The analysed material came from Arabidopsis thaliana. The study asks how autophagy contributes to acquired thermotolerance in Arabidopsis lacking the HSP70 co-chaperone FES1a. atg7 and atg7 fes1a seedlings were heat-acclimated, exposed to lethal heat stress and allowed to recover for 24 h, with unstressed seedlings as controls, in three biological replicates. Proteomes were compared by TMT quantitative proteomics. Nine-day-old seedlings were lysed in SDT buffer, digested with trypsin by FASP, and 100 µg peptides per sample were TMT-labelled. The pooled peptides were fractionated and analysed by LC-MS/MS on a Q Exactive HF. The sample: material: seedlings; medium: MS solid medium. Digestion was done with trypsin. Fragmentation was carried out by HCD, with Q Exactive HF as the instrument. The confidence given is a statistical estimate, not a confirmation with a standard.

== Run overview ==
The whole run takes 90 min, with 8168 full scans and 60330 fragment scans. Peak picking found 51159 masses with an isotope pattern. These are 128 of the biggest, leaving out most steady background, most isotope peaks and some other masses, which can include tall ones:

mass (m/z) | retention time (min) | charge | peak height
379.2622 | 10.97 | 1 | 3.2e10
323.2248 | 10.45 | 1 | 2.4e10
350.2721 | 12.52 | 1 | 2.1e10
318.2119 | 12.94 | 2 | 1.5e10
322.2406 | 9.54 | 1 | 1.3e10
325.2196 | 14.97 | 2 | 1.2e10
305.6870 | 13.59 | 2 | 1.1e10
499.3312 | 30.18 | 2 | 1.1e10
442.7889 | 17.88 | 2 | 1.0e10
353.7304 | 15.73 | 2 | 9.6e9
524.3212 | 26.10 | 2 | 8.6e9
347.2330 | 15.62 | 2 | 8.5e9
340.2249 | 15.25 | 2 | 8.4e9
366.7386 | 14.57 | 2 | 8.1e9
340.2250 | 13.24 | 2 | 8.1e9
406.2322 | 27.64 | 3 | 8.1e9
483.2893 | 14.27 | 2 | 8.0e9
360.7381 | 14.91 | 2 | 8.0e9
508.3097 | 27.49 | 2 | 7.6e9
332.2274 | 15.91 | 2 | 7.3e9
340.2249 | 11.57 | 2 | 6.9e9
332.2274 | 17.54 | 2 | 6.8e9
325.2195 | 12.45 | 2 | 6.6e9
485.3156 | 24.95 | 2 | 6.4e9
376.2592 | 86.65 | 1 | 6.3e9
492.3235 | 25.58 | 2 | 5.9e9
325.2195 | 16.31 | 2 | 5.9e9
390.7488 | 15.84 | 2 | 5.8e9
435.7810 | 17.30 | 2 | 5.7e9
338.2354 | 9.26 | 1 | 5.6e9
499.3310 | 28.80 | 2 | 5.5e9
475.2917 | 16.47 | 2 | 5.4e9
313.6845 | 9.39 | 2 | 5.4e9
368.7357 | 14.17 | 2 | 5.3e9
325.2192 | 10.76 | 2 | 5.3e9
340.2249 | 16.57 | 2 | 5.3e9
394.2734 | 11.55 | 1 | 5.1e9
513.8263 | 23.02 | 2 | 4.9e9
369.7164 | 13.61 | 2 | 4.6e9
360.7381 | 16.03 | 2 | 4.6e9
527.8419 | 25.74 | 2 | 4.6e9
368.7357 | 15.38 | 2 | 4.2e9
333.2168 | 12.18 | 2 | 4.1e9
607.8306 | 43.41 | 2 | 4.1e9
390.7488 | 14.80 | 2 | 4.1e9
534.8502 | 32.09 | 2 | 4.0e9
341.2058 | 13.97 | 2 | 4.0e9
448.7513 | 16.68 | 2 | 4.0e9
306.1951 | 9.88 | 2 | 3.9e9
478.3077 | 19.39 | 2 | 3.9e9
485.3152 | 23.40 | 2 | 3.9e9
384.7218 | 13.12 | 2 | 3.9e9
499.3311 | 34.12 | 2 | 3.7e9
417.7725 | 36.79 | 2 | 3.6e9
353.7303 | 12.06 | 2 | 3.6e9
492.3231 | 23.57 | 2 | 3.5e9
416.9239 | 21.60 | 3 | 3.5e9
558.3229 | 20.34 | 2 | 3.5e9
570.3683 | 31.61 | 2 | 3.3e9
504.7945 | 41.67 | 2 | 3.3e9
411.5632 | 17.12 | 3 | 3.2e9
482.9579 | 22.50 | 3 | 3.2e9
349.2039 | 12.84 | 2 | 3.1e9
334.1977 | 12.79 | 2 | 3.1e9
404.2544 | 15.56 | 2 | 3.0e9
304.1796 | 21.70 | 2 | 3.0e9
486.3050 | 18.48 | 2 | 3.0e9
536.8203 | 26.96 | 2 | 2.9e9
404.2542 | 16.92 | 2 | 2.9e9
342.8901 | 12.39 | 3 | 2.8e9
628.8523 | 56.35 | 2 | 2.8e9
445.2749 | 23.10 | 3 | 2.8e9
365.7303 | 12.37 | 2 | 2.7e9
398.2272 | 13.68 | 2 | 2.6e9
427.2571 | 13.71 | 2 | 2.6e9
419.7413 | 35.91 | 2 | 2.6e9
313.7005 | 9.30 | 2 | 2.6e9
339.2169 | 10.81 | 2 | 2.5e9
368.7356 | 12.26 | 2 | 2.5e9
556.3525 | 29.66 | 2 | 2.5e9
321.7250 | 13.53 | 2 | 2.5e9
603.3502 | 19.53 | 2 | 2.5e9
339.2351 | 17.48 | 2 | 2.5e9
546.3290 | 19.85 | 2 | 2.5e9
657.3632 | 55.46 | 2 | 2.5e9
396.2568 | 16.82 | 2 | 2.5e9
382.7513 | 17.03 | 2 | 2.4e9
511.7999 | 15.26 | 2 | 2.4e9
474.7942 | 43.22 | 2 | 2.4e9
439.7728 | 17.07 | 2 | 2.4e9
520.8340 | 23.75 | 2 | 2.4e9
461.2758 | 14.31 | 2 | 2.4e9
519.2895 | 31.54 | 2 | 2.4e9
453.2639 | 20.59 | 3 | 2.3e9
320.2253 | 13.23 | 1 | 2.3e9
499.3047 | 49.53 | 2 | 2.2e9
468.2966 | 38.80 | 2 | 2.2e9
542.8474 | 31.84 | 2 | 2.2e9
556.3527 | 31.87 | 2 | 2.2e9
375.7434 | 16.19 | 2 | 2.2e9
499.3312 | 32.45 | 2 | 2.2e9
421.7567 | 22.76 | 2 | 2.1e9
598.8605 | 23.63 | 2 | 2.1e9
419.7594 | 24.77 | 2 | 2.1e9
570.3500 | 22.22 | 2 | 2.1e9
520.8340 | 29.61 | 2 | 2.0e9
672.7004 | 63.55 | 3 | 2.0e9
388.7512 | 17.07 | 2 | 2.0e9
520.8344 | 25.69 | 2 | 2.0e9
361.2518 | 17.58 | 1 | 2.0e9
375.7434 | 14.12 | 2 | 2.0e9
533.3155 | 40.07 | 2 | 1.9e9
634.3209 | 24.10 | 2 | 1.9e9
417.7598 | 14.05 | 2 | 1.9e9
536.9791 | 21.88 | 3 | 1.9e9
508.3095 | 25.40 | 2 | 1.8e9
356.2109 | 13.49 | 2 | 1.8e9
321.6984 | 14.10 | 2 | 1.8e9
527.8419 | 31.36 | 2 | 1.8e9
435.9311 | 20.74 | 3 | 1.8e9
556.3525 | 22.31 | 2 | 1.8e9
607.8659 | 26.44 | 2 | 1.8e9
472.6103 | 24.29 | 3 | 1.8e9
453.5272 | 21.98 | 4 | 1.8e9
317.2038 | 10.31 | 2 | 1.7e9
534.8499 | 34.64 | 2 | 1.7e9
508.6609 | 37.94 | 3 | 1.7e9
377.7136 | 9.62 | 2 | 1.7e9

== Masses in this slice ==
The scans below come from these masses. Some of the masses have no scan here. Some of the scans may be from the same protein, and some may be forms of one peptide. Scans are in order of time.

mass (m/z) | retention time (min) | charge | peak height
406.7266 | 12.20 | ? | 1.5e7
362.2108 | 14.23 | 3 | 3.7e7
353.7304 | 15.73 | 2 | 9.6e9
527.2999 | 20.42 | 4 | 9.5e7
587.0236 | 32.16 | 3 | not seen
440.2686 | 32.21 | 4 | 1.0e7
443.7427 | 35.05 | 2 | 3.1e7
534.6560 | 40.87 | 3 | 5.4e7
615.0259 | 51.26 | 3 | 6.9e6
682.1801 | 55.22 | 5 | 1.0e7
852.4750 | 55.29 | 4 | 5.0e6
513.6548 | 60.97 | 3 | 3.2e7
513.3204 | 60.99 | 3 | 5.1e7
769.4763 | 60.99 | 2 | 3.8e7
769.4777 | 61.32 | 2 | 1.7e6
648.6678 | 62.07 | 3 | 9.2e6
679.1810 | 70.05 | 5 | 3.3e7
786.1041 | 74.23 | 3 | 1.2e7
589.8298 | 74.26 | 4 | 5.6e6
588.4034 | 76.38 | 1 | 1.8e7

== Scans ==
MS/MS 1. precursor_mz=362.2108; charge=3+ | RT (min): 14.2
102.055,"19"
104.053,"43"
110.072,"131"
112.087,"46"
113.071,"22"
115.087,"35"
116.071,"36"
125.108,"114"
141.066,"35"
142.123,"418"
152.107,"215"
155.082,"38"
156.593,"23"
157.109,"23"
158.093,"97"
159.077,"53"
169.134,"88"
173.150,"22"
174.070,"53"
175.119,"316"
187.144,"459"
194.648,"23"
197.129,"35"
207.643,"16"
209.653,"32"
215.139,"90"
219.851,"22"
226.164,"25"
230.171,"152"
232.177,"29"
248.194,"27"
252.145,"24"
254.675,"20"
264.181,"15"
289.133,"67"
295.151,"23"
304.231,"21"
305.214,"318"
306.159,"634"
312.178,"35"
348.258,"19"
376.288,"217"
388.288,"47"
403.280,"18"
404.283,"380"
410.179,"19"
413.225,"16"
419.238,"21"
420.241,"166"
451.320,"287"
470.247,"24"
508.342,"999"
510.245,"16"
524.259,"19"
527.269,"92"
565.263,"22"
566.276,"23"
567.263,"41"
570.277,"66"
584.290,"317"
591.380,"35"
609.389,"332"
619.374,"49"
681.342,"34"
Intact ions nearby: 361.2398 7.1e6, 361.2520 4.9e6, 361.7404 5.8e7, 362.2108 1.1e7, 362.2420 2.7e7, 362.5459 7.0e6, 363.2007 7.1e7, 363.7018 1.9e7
Proposed sequence: [TMTpro]-VPGGGTHR
How sure: 0.99
Not ruled out: nothing close
From: Large ribosomal subunit protein uL4y (RPL4D, P49691) (or a close relative)
Ion assignments: 404.283 is b1 | 305.214 is intact tag | 584.290 is y6 | 175.119 is y1 | 376.288 is a1 | 110.072 is imm(H) | 158.093 is y1-NH3 | 527.269 is y5 | 112.087 is imm(R-NH3) | 567.263 is y6-NH3 | 312.178 is y2 | 681.342 is y7 | 470.247 is y4 | 295.151 is y2-NH3 | 156.593 is y2(2+) | 566.276 is y6-H2O | 157.109 is y1-H2O | 510.245 is y5-NH3 | 413.225 is y3

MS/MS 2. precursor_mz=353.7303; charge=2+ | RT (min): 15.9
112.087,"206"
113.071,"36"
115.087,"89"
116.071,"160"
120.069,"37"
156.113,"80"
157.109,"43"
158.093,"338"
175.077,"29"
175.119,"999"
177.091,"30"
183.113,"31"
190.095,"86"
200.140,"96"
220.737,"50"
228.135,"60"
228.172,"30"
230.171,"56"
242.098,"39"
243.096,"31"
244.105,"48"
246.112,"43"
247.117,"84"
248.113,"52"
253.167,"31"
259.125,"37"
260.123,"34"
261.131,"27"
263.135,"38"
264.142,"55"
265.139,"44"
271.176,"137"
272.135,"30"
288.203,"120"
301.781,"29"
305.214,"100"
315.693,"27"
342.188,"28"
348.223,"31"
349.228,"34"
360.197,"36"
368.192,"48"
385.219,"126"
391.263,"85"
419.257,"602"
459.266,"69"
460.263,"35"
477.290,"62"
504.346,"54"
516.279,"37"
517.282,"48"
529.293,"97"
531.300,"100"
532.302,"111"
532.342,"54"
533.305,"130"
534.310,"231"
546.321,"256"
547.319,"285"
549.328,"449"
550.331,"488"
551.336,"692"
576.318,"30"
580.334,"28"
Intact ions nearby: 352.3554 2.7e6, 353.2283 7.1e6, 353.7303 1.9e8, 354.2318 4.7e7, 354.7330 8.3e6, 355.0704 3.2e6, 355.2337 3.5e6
Proposed sequence: unassigned

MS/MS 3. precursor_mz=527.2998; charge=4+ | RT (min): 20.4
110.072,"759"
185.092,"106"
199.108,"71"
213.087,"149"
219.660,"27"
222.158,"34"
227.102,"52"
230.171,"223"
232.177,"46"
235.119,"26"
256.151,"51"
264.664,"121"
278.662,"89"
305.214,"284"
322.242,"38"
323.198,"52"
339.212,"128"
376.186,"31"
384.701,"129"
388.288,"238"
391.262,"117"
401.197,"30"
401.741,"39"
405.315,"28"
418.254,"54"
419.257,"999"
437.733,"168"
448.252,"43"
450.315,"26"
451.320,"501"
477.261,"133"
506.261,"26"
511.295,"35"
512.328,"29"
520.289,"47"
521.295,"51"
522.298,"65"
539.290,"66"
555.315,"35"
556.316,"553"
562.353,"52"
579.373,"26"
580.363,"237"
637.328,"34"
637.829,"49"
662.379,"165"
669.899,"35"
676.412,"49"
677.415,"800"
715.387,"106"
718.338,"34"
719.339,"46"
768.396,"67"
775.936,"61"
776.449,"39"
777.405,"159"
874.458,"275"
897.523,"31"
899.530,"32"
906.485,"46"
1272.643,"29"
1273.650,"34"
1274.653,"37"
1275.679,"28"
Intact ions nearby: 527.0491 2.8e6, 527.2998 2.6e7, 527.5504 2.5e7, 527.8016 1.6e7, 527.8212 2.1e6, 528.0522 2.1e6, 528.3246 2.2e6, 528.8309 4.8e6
Proposed sequence: [TMTpro]-NHPDK[TMTpro]GGDPEK[TMTpro]
How sure: 0.99
Not ruled out: nothing close
From: Chaperone protein dnaJ 3 (ATJ3, Q94AW8) (or a close relative)
Ion assignments: 419.257 is b1 | 677.415 is y3 | 110.072 is imm(H) | 556.316 is b2 | 451.320 is y1 | 305.214 is intact tag | 874.458 is internal PDK[TMTpro]GGD | 580.363 is y2 | 662.379 is internal DK[TMTpro]GG | 213.087 is internal PD | 477.261 is b8(3+) | 384.701 is b4(2+) | 339.212 is y3(2+) | 391.262 is a1 | 715.387 is b8(2+) | 185.092 is internal PD-CO | 278.662 is b2(2+) | 199.108 is internal PE-CO | 768.396 is b4 | 539.290 is b2-NH3 | 775.936 is y9(2+) | 227.102 is internal PE | 562.353 is y2-H2O | 906.485 is y6 | 669.899 is y7(2+) | 376.186 is b4-NH3(2+) | 235.119 is internal HP

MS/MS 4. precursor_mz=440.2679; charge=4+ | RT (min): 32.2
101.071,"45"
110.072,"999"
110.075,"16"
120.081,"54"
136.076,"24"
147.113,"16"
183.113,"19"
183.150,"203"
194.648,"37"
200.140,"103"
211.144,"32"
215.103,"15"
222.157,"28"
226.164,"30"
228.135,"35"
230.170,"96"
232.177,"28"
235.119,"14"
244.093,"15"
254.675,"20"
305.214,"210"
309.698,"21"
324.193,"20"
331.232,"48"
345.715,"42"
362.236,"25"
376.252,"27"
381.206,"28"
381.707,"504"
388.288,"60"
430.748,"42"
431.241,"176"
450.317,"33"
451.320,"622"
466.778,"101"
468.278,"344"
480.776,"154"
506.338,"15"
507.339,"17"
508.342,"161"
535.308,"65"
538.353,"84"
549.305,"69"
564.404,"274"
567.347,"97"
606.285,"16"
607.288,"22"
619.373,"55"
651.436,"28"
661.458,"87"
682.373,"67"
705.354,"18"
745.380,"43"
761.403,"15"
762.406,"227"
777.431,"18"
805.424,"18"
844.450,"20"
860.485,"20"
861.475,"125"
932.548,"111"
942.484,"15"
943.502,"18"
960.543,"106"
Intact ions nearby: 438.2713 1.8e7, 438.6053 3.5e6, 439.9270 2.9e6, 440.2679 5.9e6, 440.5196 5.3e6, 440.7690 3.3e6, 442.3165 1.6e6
Proposed sequence: [TMTpro]-RGEDVVHPLK[TMTpro]
How sure: 0.99
Not ruled out: nothing close
From: Chaperone protein dnaJ 3 (ATJ3, Q94AW8) (or a close relative)
Ion assignments: 110.072 is imm(H) | 451.320 is y1 | 381.707 is b4(2+) | 564.404 is y2 | 762.406 is b4 | 305.214 is intact tag | 183.150 is internal PL-CO | 431.241 is b5(2+) | 480.776 is b6(2+) | 861.475 is b5 | 932.548 is a6 | 960.543 is b6 | 661.458 is y3 | 549.305 is b7(2+) | 331.232 is y3(2+) | 745.380 is b4-NH3 | 211.144 is internal PL | 226.164 is y1(2+) | 324.193 is b3(2+) | 844.450 is b5-NH3 | 215.103 is internal DV | 235.119 is internal HP

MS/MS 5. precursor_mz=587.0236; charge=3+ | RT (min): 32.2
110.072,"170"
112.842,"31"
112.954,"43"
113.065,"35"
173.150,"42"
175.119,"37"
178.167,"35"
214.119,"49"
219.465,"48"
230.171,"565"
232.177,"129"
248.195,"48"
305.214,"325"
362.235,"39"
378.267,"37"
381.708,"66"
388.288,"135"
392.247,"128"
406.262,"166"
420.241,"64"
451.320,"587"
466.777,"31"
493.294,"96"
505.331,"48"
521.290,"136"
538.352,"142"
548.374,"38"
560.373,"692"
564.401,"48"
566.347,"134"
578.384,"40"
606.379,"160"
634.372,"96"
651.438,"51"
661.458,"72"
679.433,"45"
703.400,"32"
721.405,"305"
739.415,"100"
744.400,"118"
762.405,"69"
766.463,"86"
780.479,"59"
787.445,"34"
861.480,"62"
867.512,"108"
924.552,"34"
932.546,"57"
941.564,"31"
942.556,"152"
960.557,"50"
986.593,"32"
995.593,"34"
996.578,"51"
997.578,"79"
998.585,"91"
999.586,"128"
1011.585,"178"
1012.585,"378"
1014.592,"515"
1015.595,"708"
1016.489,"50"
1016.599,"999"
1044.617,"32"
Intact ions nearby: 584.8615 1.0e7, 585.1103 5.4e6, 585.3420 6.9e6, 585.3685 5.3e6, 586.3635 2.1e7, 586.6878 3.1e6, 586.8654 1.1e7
Proposed sequence: [TMTpro]-RGEDVVHPLK[TMTpro] with an M+1 precursor
How sure: 0.75
Not ruled out: nothing close
From: Chaperone protein dnaJ 3 (ATJ3, Q94AW8) (or a close relative), if the peptide is right
Ion assignments: 451.320 is y1 | 305.214 is intact tag | 110.072 is imm(H) | 744.400 is b4-H2O | 661.458 is y3 | 762.405 is b4 | 381.708 is b4(2+) | 861.480 is b5 | 932.546 is a6 | 960.557 is b6 | 564.401 is y2

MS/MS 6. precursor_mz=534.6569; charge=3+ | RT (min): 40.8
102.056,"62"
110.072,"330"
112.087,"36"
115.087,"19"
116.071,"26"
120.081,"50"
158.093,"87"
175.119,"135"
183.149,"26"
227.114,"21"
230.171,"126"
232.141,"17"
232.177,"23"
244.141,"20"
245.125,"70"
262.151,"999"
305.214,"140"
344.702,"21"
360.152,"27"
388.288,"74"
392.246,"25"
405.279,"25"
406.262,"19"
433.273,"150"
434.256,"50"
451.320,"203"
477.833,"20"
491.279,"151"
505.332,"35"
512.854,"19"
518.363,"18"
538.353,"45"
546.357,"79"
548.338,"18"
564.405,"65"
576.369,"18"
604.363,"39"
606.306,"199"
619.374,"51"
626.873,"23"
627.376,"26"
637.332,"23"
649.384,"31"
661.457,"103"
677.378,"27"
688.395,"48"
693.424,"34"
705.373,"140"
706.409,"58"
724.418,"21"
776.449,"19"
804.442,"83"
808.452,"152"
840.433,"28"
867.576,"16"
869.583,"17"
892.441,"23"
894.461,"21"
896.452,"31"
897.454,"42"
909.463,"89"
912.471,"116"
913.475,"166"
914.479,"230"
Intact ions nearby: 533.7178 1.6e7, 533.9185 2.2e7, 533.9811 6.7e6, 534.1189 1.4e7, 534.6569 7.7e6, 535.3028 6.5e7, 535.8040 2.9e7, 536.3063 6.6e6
Relative to scan 4, the neutral mass is about 156.09 Da lighter. Shared peaks include that scan's y1, y2 and y3. Shifted by that mass: scan 4's b4 to 606.306 (b3 here), b5 to 705.373 (b4 here), b6 to 804.442 (b5 here).
Proposed sequence: [TMTpro]-GEDVVHPLK[TMTpro]
How sure: 0.99
Not ruled out: nothing close
From: Chaperone protein dnaJ 3 (ATJ3, Q94AW8) (or a close relative)
Ion assignments: 110.072 is imm(H) | 451.320 is y1 | 606.306 is b3 | 491.279 is b2 | 705.373 is b4 | 305.214 is intact tag | 661.457 is y3 | 804.442 is b5 | 564.405 is y2 | 102.056 is imm(E) | 677.378 is a4 | 776.449 is a5

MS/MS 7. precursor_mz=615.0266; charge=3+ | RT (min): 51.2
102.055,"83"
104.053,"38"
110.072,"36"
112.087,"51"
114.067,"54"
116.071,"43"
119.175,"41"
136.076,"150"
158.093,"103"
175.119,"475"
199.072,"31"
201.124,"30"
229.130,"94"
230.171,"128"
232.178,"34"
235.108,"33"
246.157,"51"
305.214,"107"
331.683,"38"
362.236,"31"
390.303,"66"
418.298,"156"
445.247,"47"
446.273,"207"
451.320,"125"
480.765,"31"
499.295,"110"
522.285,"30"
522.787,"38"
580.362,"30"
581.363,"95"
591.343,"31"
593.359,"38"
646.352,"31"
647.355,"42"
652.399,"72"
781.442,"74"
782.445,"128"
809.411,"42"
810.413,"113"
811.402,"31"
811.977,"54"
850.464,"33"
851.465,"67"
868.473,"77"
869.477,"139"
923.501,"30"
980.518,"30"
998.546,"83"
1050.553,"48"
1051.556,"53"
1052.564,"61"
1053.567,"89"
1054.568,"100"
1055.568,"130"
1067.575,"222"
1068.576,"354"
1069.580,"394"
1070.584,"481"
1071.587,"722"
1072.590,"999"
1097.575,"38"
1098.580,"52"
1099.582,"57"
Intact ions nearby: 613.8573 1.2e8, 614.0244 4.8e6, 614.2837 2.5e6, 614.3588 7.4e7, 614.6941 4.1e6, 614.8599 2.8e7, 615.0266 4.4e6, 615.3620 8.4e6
Proposed sequence: no reliable match
Several fragments fit a peptide of similar m/z: [TMTpro]-LYAESLAR, charge 2, m/z 613.86; its peaks: 175.119 is y1 | 246.157 is y2 | 446.273 is y4 | 581.363 is b2 | 646.352 is y6 | 652.399 is b3 | 781.442 is b4 | 809.411 is y7 | 868.473 is b5

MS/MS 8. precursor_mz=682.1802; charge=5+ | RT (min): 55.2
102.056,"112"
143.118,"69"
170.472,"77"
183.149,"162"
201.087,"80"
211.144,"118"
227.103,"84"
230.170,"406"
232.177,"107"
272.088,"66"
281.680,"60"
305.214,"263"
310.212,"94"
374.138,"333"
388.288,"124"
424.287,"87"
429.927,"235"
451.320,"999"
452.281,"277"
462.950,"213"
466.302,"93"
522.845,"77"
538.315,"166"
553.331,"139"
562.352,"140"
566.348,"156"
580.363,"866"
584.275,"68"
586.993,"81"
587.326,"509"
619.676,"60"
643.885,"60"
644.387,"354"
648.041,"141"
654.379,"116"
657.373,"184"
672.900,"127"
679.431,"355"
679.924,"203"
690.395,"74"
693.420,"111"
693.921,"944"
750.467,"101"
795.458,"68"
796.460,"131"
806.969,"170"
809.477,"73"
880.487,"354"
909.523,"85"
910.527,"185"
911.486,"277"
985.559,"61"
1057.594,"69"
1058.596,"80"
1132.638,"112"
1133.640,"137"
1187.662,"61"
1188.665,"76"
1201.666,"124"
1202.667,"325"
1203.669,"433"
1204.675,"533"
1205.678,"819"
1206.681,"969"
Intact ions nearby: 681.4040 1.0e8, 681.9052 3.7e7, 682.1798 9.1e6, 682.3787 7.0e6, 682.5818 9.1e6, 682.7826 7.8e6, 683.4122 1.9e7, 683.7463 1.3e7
Proposed sequence: [TMTpro]-GHK[TMTpro]IENVPEM[Oxidation]PLVVSDSAEAVEK[TMTpro]
How sure: 0.99
Not ruled out: nothing close
From: Large ribosomal subunit protein uL4y (RPL4D, P49691) (or a close relative)
Ion assignments: 451.320 is y1 | 693.921 is b7(2+) | 580.363 is y2 | 587.326 is b10(3+) | 679.431 is y3 | 880.487 is b10(2+) | 644.387 is b6(2+) | 374.138 is internal PEM[Oxidation] | 305.214 is intact tag | 429.927 is b6(3+) | 462.950 is b7(3+) | 657.373 is b12(3+) | 806.969 is b9(2+) | 538.315 is b9(3+) | 183.149 is internal PL-CO | 562.352 is y2-H2O | 211.144 is internal PL | 102.056 is imm(E) | 750.467 is y4 | 310.212 is internal PLV | 466.302 is b3(2+) | 227.103 is internal PE | 201.087 is internal AE | 522.845 is b4(2+) | 690.395 is b13(3+) | 584.275 is internal PEM[Oxidation]PL | 985.559 is b12(2+) | 281.680 is y2-H2O(2+) | 619.676 is b11(3+)

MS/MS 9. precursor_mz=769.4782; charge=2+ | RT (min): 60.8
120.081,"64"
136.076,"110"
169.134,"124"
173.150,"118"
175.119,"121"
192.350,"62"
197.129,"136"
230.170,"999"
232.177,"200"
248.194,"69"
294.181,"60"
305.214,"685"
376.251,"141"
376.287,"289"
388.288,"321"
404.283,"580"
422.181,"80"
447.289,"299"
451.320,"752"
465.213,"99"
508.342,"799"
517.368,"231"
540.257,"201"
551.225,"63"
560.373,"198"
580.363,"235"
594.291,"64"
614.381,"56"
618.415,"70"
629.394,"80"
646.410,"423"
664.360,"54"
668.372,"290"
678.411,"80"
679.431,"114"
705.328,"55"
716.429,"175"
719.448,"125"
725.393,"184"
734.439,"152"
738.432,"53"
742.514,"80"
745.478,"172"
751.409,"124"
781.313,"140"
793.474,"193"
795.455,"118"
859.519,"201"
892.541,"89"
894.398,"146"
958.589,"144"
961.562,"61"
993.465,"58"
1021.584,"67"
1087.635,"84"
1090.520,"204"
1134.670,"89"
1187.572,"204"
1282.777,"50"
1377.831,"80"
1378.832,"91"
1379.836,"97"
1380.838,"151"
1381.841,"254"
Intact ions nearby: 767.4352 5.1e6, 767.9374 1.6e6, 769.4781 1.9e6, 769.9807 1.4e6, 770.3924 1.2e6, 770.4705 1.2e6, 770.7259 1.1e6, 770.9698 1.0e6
Proposed sequence: [TMTpro]-VLEVNVEK[TMTpro]
How sure: 0.99
Not ruled out: nothing close
From: Chaperone protein dnaJ 3 (ATJ3, Q94AW8) (or a close relative)
Ion assignments: 451.320 is y1 | 305.214 is intact tag | 404.283 is b1 | 646.410 is b3 | 376.287 is a1 | 580.363 is y2 | 517.368 is b2 | 859.519 is b5 | 793.474 is y4 | 745.478 is b4 | 958.589 is b6 | 679.431 is y3 | 892.541 is y5 | 1134.670 is y7 | 1087.635 is b7 | 618.415 is a3 | 1021.584 is y6

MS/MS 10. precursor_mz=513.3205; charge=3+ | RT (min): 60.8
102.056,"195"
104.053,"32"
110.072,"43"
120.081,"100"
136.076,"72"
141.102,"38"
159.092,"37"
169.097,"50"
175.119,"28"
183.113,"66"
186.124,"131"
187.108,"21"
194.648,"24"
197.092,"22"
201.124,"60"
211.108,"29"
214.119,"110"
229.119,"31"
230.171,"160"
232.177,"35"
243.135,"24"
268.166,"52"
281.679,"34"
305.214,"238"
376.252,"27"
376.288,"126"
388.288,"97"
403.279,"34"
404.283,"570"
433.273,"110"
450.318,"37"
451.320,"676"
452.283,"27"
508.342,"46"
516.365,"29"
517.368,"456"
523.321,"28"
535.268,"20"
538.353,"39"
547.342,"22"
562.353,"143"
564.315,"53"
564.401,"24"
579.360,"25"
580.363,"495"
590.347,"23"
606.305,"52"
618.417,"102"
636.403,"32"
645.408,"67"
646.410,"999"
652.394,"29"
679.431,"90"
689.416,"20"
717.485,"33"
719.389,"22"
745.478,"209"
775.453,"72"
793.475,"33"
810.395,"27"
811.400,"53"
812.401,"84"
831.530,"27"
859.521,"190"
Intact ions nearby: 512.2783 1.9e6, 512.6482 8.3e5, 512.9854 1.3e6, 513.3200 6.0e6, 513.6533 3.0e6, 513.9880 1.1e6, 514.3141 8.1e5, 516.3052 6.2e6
The same neutral mass as scan 9, at another charge and at about the same time. The peaks in common include that scan's b2, b3, b4, b5, y1, y2, y3 and y4.
Proposed sequence: [TMTpro]-VLEVNVEK[TMTpro]
How sure: 0.99
Not ruled out: nothing close
From: Chaperone protein dnaJ 3 (ATJ3, Q94AW8) (or a close relative)
Ion assignments: 646.410 is b3 | 451.320 is y1 | 404.283 is b1 | 580.363 is y2 | 517.368 is b2 | 305.214 is intact tag | 745.478 is b4 | 102.056 is imm(E) | 859.521 is b5 | 562.353 is y2-H2O | 186.124 is internal VN-CO | 376.288 is a1 | 214.119 is internal VN | 618.417 is a3 | 679.431 is y3 | 201.124 is internal EV-CO | 281.679 is y2-H2O(2+) | 717.485 is a4 | 793.475 is y4 | 229.119 is internal EV | 211.108 is internal EV-H2O | 831.530 is a5 | 243.135 is internal LE

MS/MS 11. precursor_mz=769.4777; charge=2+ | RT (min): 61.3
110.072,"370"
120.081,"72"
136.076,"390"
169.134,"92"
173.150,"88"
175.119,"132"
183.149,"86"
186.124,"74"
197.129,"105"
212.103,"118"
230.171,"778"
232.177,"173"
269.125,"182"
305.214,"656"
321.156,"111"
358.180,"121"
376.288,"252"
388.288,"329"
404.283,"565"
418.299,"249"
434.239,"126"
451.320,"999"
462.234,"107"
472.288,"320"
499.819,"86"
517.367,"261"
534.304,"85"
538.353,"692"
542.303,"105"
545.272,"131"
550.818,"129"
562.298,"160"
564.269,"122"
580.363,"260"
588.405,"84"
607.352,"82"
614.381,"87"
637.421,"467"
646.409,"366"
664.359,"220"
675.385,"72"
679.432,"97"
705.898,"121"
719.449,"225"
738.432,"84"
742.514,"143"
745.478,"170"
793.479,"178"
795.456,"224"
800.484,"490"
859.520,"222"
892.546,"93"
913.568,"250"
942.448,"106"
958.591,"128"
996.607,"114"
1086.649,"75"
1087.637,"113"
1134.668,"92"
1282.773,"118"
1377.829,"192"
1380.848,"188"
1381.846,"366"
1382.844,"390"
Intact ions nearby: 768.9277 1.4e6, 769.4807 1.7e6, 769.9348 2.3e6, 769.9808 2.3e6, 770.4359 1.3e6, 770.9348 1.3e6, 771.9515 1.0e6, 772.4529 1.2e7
Same precursor as scan 9. Recurring here: scan 9's b6, b7, y1, y2, y3, y4, y5 and y7.
Proposed sequence: [TMTpro]-VLEVNVEK[TMTpro]
How sure: 0.99
Not ruled out: nothing close
From: Chaperone protein dnaJ 3 (ATJ3, Q94AW8) (or a close relative)
Ion assignments: 451.320 is y1 | 305.214 is intact tag | 404.283 is b1 | 646.409 is b3 | 517.367 is b2 | 580.363 is y2 | 376.288 is a1 | 859.520 is b5 | 793.479 is y4 | 745.478 is b4 | 958.591 is b6 | 1087.637 is b7 | 679.432 is y3 | 892.546 is y5 | 1134.668 is y7

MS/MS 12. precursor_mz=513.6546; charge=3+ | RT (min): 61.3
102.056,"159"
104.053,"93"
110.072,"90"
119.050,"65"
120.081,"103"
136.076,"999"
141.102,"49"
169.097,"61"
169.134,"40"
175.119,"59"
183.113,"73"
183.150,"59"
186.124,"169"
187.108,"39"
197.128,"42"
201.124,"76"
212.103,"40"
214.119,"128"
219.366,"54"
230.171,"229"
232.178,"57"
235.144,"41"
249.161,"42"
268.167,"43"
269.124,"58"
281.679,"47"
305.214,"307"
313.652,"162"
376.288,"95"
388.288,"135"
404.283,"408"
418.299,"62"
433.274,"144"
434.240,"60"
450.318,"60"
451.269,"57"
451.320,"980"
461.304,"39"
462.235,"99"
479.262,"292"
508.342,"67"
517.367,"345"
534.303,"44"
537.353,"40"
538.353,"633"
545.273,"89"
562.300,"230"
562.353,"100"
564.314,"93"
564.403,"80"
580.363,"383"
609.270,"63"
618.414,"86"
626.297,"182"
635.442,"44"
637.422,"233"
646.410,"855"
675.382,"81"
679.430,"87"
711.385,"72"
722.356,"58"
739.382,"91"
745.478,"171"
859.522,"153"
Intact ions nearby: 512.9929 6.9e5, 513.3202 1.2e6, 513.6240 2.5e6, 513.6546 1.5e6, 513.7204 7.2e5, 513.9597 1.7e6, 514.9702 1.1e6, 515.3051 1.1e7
Proposed sequence: [TMTpro]-VLEVNVEK[TMTpro] with an M+1 precursor
How sure: 0.99
Not ruled out: nothing close
From: Chaperone protein dnaJ 3 (ATJ3, Q94AW8) (or a close relative)
Ion assignments: 451.320 is y1 | 646.410 is b3 | 404.283 is b1 | 580.363 is y2 | 517.367 is b2 | 305.214 is intact tag | 745.478 is b4 | 102.056 is imm(E) | 859.522 is b5 | 562.353 is y2-H2O | 376.288 is a1 | 679.430 is y3 | 618.414 is a3 | 281.679 is y2-H2O(2+)

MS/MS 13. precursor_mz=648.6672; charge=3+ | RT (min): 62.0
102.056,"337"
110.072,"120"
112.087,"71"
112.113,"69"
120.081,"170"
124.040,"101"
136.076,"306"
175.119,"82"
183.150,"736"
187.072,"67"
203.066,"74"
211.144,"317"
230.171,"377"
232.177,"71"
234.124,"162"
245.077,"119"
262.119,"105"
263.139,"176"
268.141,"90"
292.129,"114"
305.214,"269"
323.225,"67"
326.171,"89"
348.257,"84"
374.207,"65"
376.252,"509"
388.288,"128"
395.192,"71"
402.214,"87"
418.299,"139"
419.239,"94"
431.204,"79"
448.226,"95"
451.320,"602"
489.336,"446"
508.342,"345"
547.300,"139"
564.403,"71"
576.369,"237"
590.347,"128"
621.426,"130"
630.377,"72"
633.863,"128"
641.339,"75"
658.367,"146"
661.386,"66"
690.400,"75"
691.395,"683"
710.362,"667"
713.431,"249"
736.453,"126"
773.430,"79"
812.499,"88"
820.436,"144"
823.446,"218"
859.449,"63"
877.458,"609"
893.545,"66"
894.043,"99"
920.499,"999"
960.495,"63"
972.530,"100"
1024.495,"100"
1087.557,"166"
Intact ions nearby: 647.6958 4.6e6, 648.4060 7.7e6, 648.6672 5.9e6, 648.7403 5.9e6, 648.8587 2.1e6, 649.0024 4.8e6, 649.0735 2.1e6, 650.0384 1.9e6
Proposed sequence: [TMTpro]-AISDEGM[Oxidation]PIYQRPF
How sure: 0.99
Not ruled out: nothing close
From: Chaperone protein dnaJ 3 (ATJ3, Q94AW8) (or a close relative)
Ion assignments: 920.499 is y7 | 183.150 is internal PI-CO | 691.395 is b4 | 710.362 is y5 | 877.458 is b6 | 376.252 is b1 | 489.336 is b2 | 102.056 is imm(E) | 211.144 is internal PI | 136.076 is imm(Y) | 305.214 is intact tag | 576.369 is b3 | 823.446 is y6 | 263.139 is y2 | 120.081 is imm(F) | 658.367 is internal PIYQR | 820.436 is b5 | 547.300 is y4 | 245.077 is internal DE | 292.129 is internal YQ | 1024.495 is b7 | 419.239 is y3 | 402.214 is y3-NH3 | 348.257 is a1 | 203.066 is internal SD | 112.087 is imm(R-NH3) | 187.072 is internal EG | 374.207 is internal PIY | 960.495 is b7-CH4SO | 859.449 is b6-H2O

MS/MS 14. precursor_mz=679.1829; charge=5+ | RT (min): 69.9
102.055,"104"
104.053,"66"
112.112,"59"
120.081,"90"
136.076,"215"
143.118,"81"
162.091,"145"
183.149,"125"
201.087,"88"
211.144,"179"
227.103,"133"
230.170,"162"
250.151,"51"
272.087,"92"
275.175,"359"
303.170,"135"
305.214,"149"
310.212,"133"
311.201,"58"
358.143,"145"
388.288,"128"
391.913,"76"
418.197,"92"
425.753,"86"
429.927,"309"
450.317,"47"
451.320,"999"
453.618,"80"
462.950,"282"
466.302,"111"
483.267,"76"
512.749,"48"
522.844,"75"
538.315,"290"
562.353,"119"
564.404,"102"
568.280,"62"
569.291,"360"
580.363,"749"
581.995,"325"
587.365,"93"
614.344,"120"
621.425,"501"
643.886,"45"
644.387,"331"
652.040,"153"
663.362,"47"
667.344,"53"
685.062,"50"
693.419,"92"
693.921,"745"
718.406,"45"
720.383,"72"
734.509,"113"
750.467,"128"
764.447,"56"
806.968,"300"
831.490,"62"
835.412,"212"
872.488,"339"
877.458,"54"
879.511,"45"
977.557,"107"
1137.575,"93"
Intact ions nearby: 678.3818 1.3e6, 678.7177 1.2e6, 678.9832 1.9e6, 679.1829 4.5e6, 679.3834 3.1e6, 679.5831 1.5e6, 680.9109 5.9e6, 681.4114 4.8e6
Proposed sequence: [TMTpro]-GHK[TMTpro]IENVPEMPLVVSDSAEAVEK[TMTpro] with an M+1 precursor
How sure: 0.99
Not ruled out: nothing close
From: Large ribosomal subunit protein uL4y (RPL4D, P49691) (or a close relative)
Ion assignments: 451.320 is y1 | 580.363 is y2 | 693.921 is b7(2+) | 872.488 is b10(2+) | 644.387 is b6(2+) | 581.995 is b10(3+) | 429.927 is b6(3+) | 806.968 is b9(2+) | 538.315 is b9(3+) | 462.950 is b7(3+) | 211.144 is internal PL | 652.040 is b12(3+) | 305.214 is intact tag | 358.143 is internal PEM | 227.103 is internal PE | 310.212 is internal PLV | 750.467 is y4 | 183.149 is internal PL-CO | 614.344 is b11(3+) | 562.353 is y2-H2O | 466.302 is b3(2+) | 977.557 is b12(2+) | 102.055 is imm(E) | 587.365 is b5(2+) | 201.087 is internal AE | 391.913 is b5(3+) | 522.844 is b4(2+) | 104.053 is imm(M) | 568.280 is internal PEMPL | 311.201 is b3(3+) | 667.344 is internal PEMPLV | 250.151 is b2(2+) | 685.062 is b13(3+) | 879.511 is y5

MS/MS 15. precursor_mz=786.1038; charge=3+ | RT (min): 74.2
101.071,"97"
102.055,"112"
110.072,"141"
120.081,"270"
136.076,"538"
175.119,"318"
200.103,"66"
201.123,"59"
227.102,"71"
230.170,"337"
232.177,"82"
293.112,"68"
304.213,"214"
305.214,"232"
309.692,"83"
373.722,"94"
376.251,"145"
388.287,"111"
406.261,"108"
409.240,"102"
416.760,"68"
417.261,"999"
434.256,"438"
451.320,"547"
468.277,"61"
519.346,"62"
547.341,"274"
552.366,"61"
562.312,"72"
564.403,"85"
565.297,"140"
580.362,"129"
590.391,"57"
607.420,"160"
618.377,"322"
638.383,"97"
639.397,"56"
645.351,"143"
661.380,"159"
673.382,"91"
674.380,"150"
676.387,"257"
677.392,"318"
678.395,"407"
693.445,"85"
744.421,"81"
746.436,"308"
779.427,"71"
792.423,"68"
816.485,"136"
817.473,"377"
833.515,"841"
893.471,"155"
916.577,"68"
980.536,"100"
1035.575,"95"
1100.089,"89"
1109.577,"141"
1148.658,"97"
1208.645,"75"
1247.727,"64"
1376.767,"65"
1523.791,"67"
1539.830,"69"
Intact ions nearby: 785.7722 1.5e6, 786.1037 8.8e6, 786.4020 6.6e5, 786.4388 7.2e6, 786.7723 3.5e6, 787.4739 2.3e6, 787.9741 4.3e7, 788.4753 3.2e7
Proposed sequence: [TMTpro]-ELAQAYEVLSDPEK[TMTpro]R
How sure: 0.99
Not ruled out: nothing close
From: Chaperone protein dnaJ 3 (ATJ3, Q94AW8) (or a close relative)
Ion assignments: 417.261 is y4(2+) | 833.515 is y4 | 136.076 is imm(Y) | 434.256 is b1 | 817.473 is b5 | 618.377 is b3 | 175.119 is y1 | 746.436 is b4 | 547.341 is b2 | 305.214 is intact tag | 304.213 is y2(2+) | 607.420 is y2 | 1109.577 is b7 | 816.485 is y4-NH3 | 102.055 is imm(E) | 406.261 is a1 | 980.536 is b6 | 101.071 is imm(Q) | 1148.658 is y7 | 1035.575 is y6 | 1208.645 is b8 | 227.102 is internal PE | 1539.830 is y10 | 293.112 is internal YE | 1523.791 is b11 | 200.103 is internal AQ | 1376.767 is y9 | 1247.727 is y8 | 519.346 is a2 | 201.123 is internal LS

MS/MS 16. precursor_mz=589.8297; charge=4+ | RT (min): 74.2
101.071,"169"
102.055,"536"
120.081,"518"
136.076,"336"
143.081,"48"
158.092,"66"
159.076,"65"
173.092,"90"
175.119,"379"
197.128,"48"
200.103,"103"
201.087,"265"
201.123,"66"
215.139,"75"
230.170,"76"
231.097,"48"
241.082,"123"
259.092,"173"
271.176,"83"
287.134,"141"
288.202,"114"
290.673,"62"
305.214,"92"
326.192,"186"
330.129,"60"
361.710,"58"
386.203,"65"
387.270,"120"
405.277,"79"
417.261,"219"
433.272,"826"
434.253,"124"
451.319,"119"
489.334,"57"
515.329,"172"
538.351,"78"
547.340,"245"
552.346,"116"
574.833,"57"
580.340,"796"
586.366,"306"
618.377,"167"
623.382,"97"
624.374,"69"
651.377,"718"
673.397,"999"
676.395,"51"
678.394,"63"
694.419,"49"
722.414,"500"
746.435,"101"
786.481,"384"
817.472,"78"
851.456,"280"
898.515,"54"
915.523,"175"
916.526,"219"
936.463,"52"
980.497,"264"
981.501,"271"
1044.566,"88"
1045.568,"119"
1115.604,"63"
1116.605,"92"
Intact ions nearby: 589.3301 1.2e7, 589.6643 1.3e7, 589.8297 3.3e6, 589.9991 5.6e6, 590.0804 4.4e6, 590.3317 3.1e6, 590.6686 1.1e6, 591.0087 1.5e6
Same neutral mass as scan 15, in a different charge state and at about the same time. Recurring here: that scan's b1, b2, b3, b4, b5, y1 and y4(2+).
Proposed sequence: [TMTpro]-ELAQAYEVLSDPEK[TMTpro]R
How sure: 0.90
Not ruled out: nothing close
From: Chaperone protein dnaJ 3 (ATJ3, Q94AW8) (or a close relative)
Ion assignments: 102.055 is imm(E) | 175.119 is y1 | 136.076 is imm(Y) | 547.340 is b2 | 417.261 is y4(2+) | 101.071 is imm(Q) | 618.377 is b3 | 434.253 is b1 | 746.435 is b4 | 305.214 is intact tag | 817.472 is b5 | 158.092 is y1-NH3 | 574.833 is y7(2+)
Probably mixed in: [TMTpro]-QFAAEEISAQVLR, charge 3, m/z 589.33; its peaks: 288.202 is y2 | 387.270 is y3 | 515.329 is y4 | 580.340 is b2 | 586.366 is y5 | 651.377 is b3 | 673.397 is y6 | 722.414 is b4 | 786.481 is y7 | 851.456 is b5 | 915.523 is y8 | 980.497 is b6 | 1044.566 is y9 | 1115.604 is y10

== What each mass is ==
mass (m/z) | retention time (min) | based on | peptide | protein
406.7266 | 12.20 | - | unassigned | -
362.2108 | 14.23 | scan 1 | [TMTpro]-VPGGGTHR | RPL4D (or a close relative)
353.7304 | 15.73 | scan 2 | unassigned | -
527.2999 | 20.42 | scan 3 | [TMTpro]-NHPDK[TMTpro]GGDPEK[TMTpro] | ATJ3 (or a close relative)
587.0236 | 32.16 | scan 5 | [TMTpro]-RGEDVVHPLK[TMTpro] with an M+1 precursor (uncertain) | ATJ3 (or a close relative), if the peptide is right
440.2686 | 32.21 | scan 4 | [TMTpro]-RGEDVVHPLK[TMTpro] | ATJ3 (or a close relative)
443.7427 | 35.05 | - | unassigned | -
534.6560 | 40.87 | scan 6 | [TMTpro]-GEDVVHPLK[TMTpro] | ATJ3 (or a close relative)
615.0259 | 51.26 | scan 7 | unassigned | -
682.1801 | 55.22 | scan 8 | [TMTpro]-GHK[TMTpro]IENVPEM[Oxidation]PLVVSDSAEAVEK[TMTpro] | RPL4D (or a close relative)
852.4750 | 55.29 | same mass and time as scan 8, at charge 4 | [TMTpro]-GHK[TMTpro]IENVPEM[Oxidation]PLVVSDSAEAVEK[TMTpro] | RPL4D (or a close relative)
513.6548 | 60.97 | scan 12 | [TMTpro]-VLEVNVEK[TMTpro] with an M+1 precursor | ATJ3 (or a close relative)
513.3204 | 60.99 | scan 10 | [TMTpro]-VLEVNVEK[TMTpro] | ATJ3 (or a close relative)
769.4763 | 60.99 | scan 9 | [TMTpro]-VLEVNVEK[TMTpro] | ATJ3 (or a close relative)
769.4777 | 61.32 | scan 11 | [TMTpro]-VLEVNVEK[TMTpro] | ATJ3 (or a close relative)
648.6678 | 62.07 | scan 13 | [TMTpro]-AISDEGM[Oxidation]PIYQRPF | ATJ3 (or a close relative)
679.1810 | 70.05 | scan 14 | [TMTpro]-GHK[TMTpro]IENVPEMPLVVSDSAEAVEK[TMTpro] with an M+1 precursor | RPL4D (or a close relative)
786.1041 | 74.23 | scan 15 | [TMTpro]-ELAQAYEVLSDPEK[TMTpro]R | ATJ3 (or a close relative)
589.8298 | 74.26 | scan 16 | [TMTpro]-ELAQAYEVLSDPEK[TMTpro]R | ATJ3 (or a close relative)
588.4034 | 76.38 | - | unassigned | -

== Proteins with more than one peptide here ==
- Scans 1, 8 and 14: 2 peptides of Large ribosomal subunit protein uL4y (RPL4D, P49691). These scans cover residues 85-92 and 147-169 of its 407 residues. Each could also come from a close relative.
- Scans 3, 4, 6, 9, 10, 11, 12, 13, 15 and 16: 6 peptides of Chaperone protein dnaJ 3 (ATJ3, Q94AW8). These scans cover residues 41-51, 54-68, 117-126, 221-228 and 316-329 of its 420 residues. Each could also come from a close relative. Scan 5 may belong here too.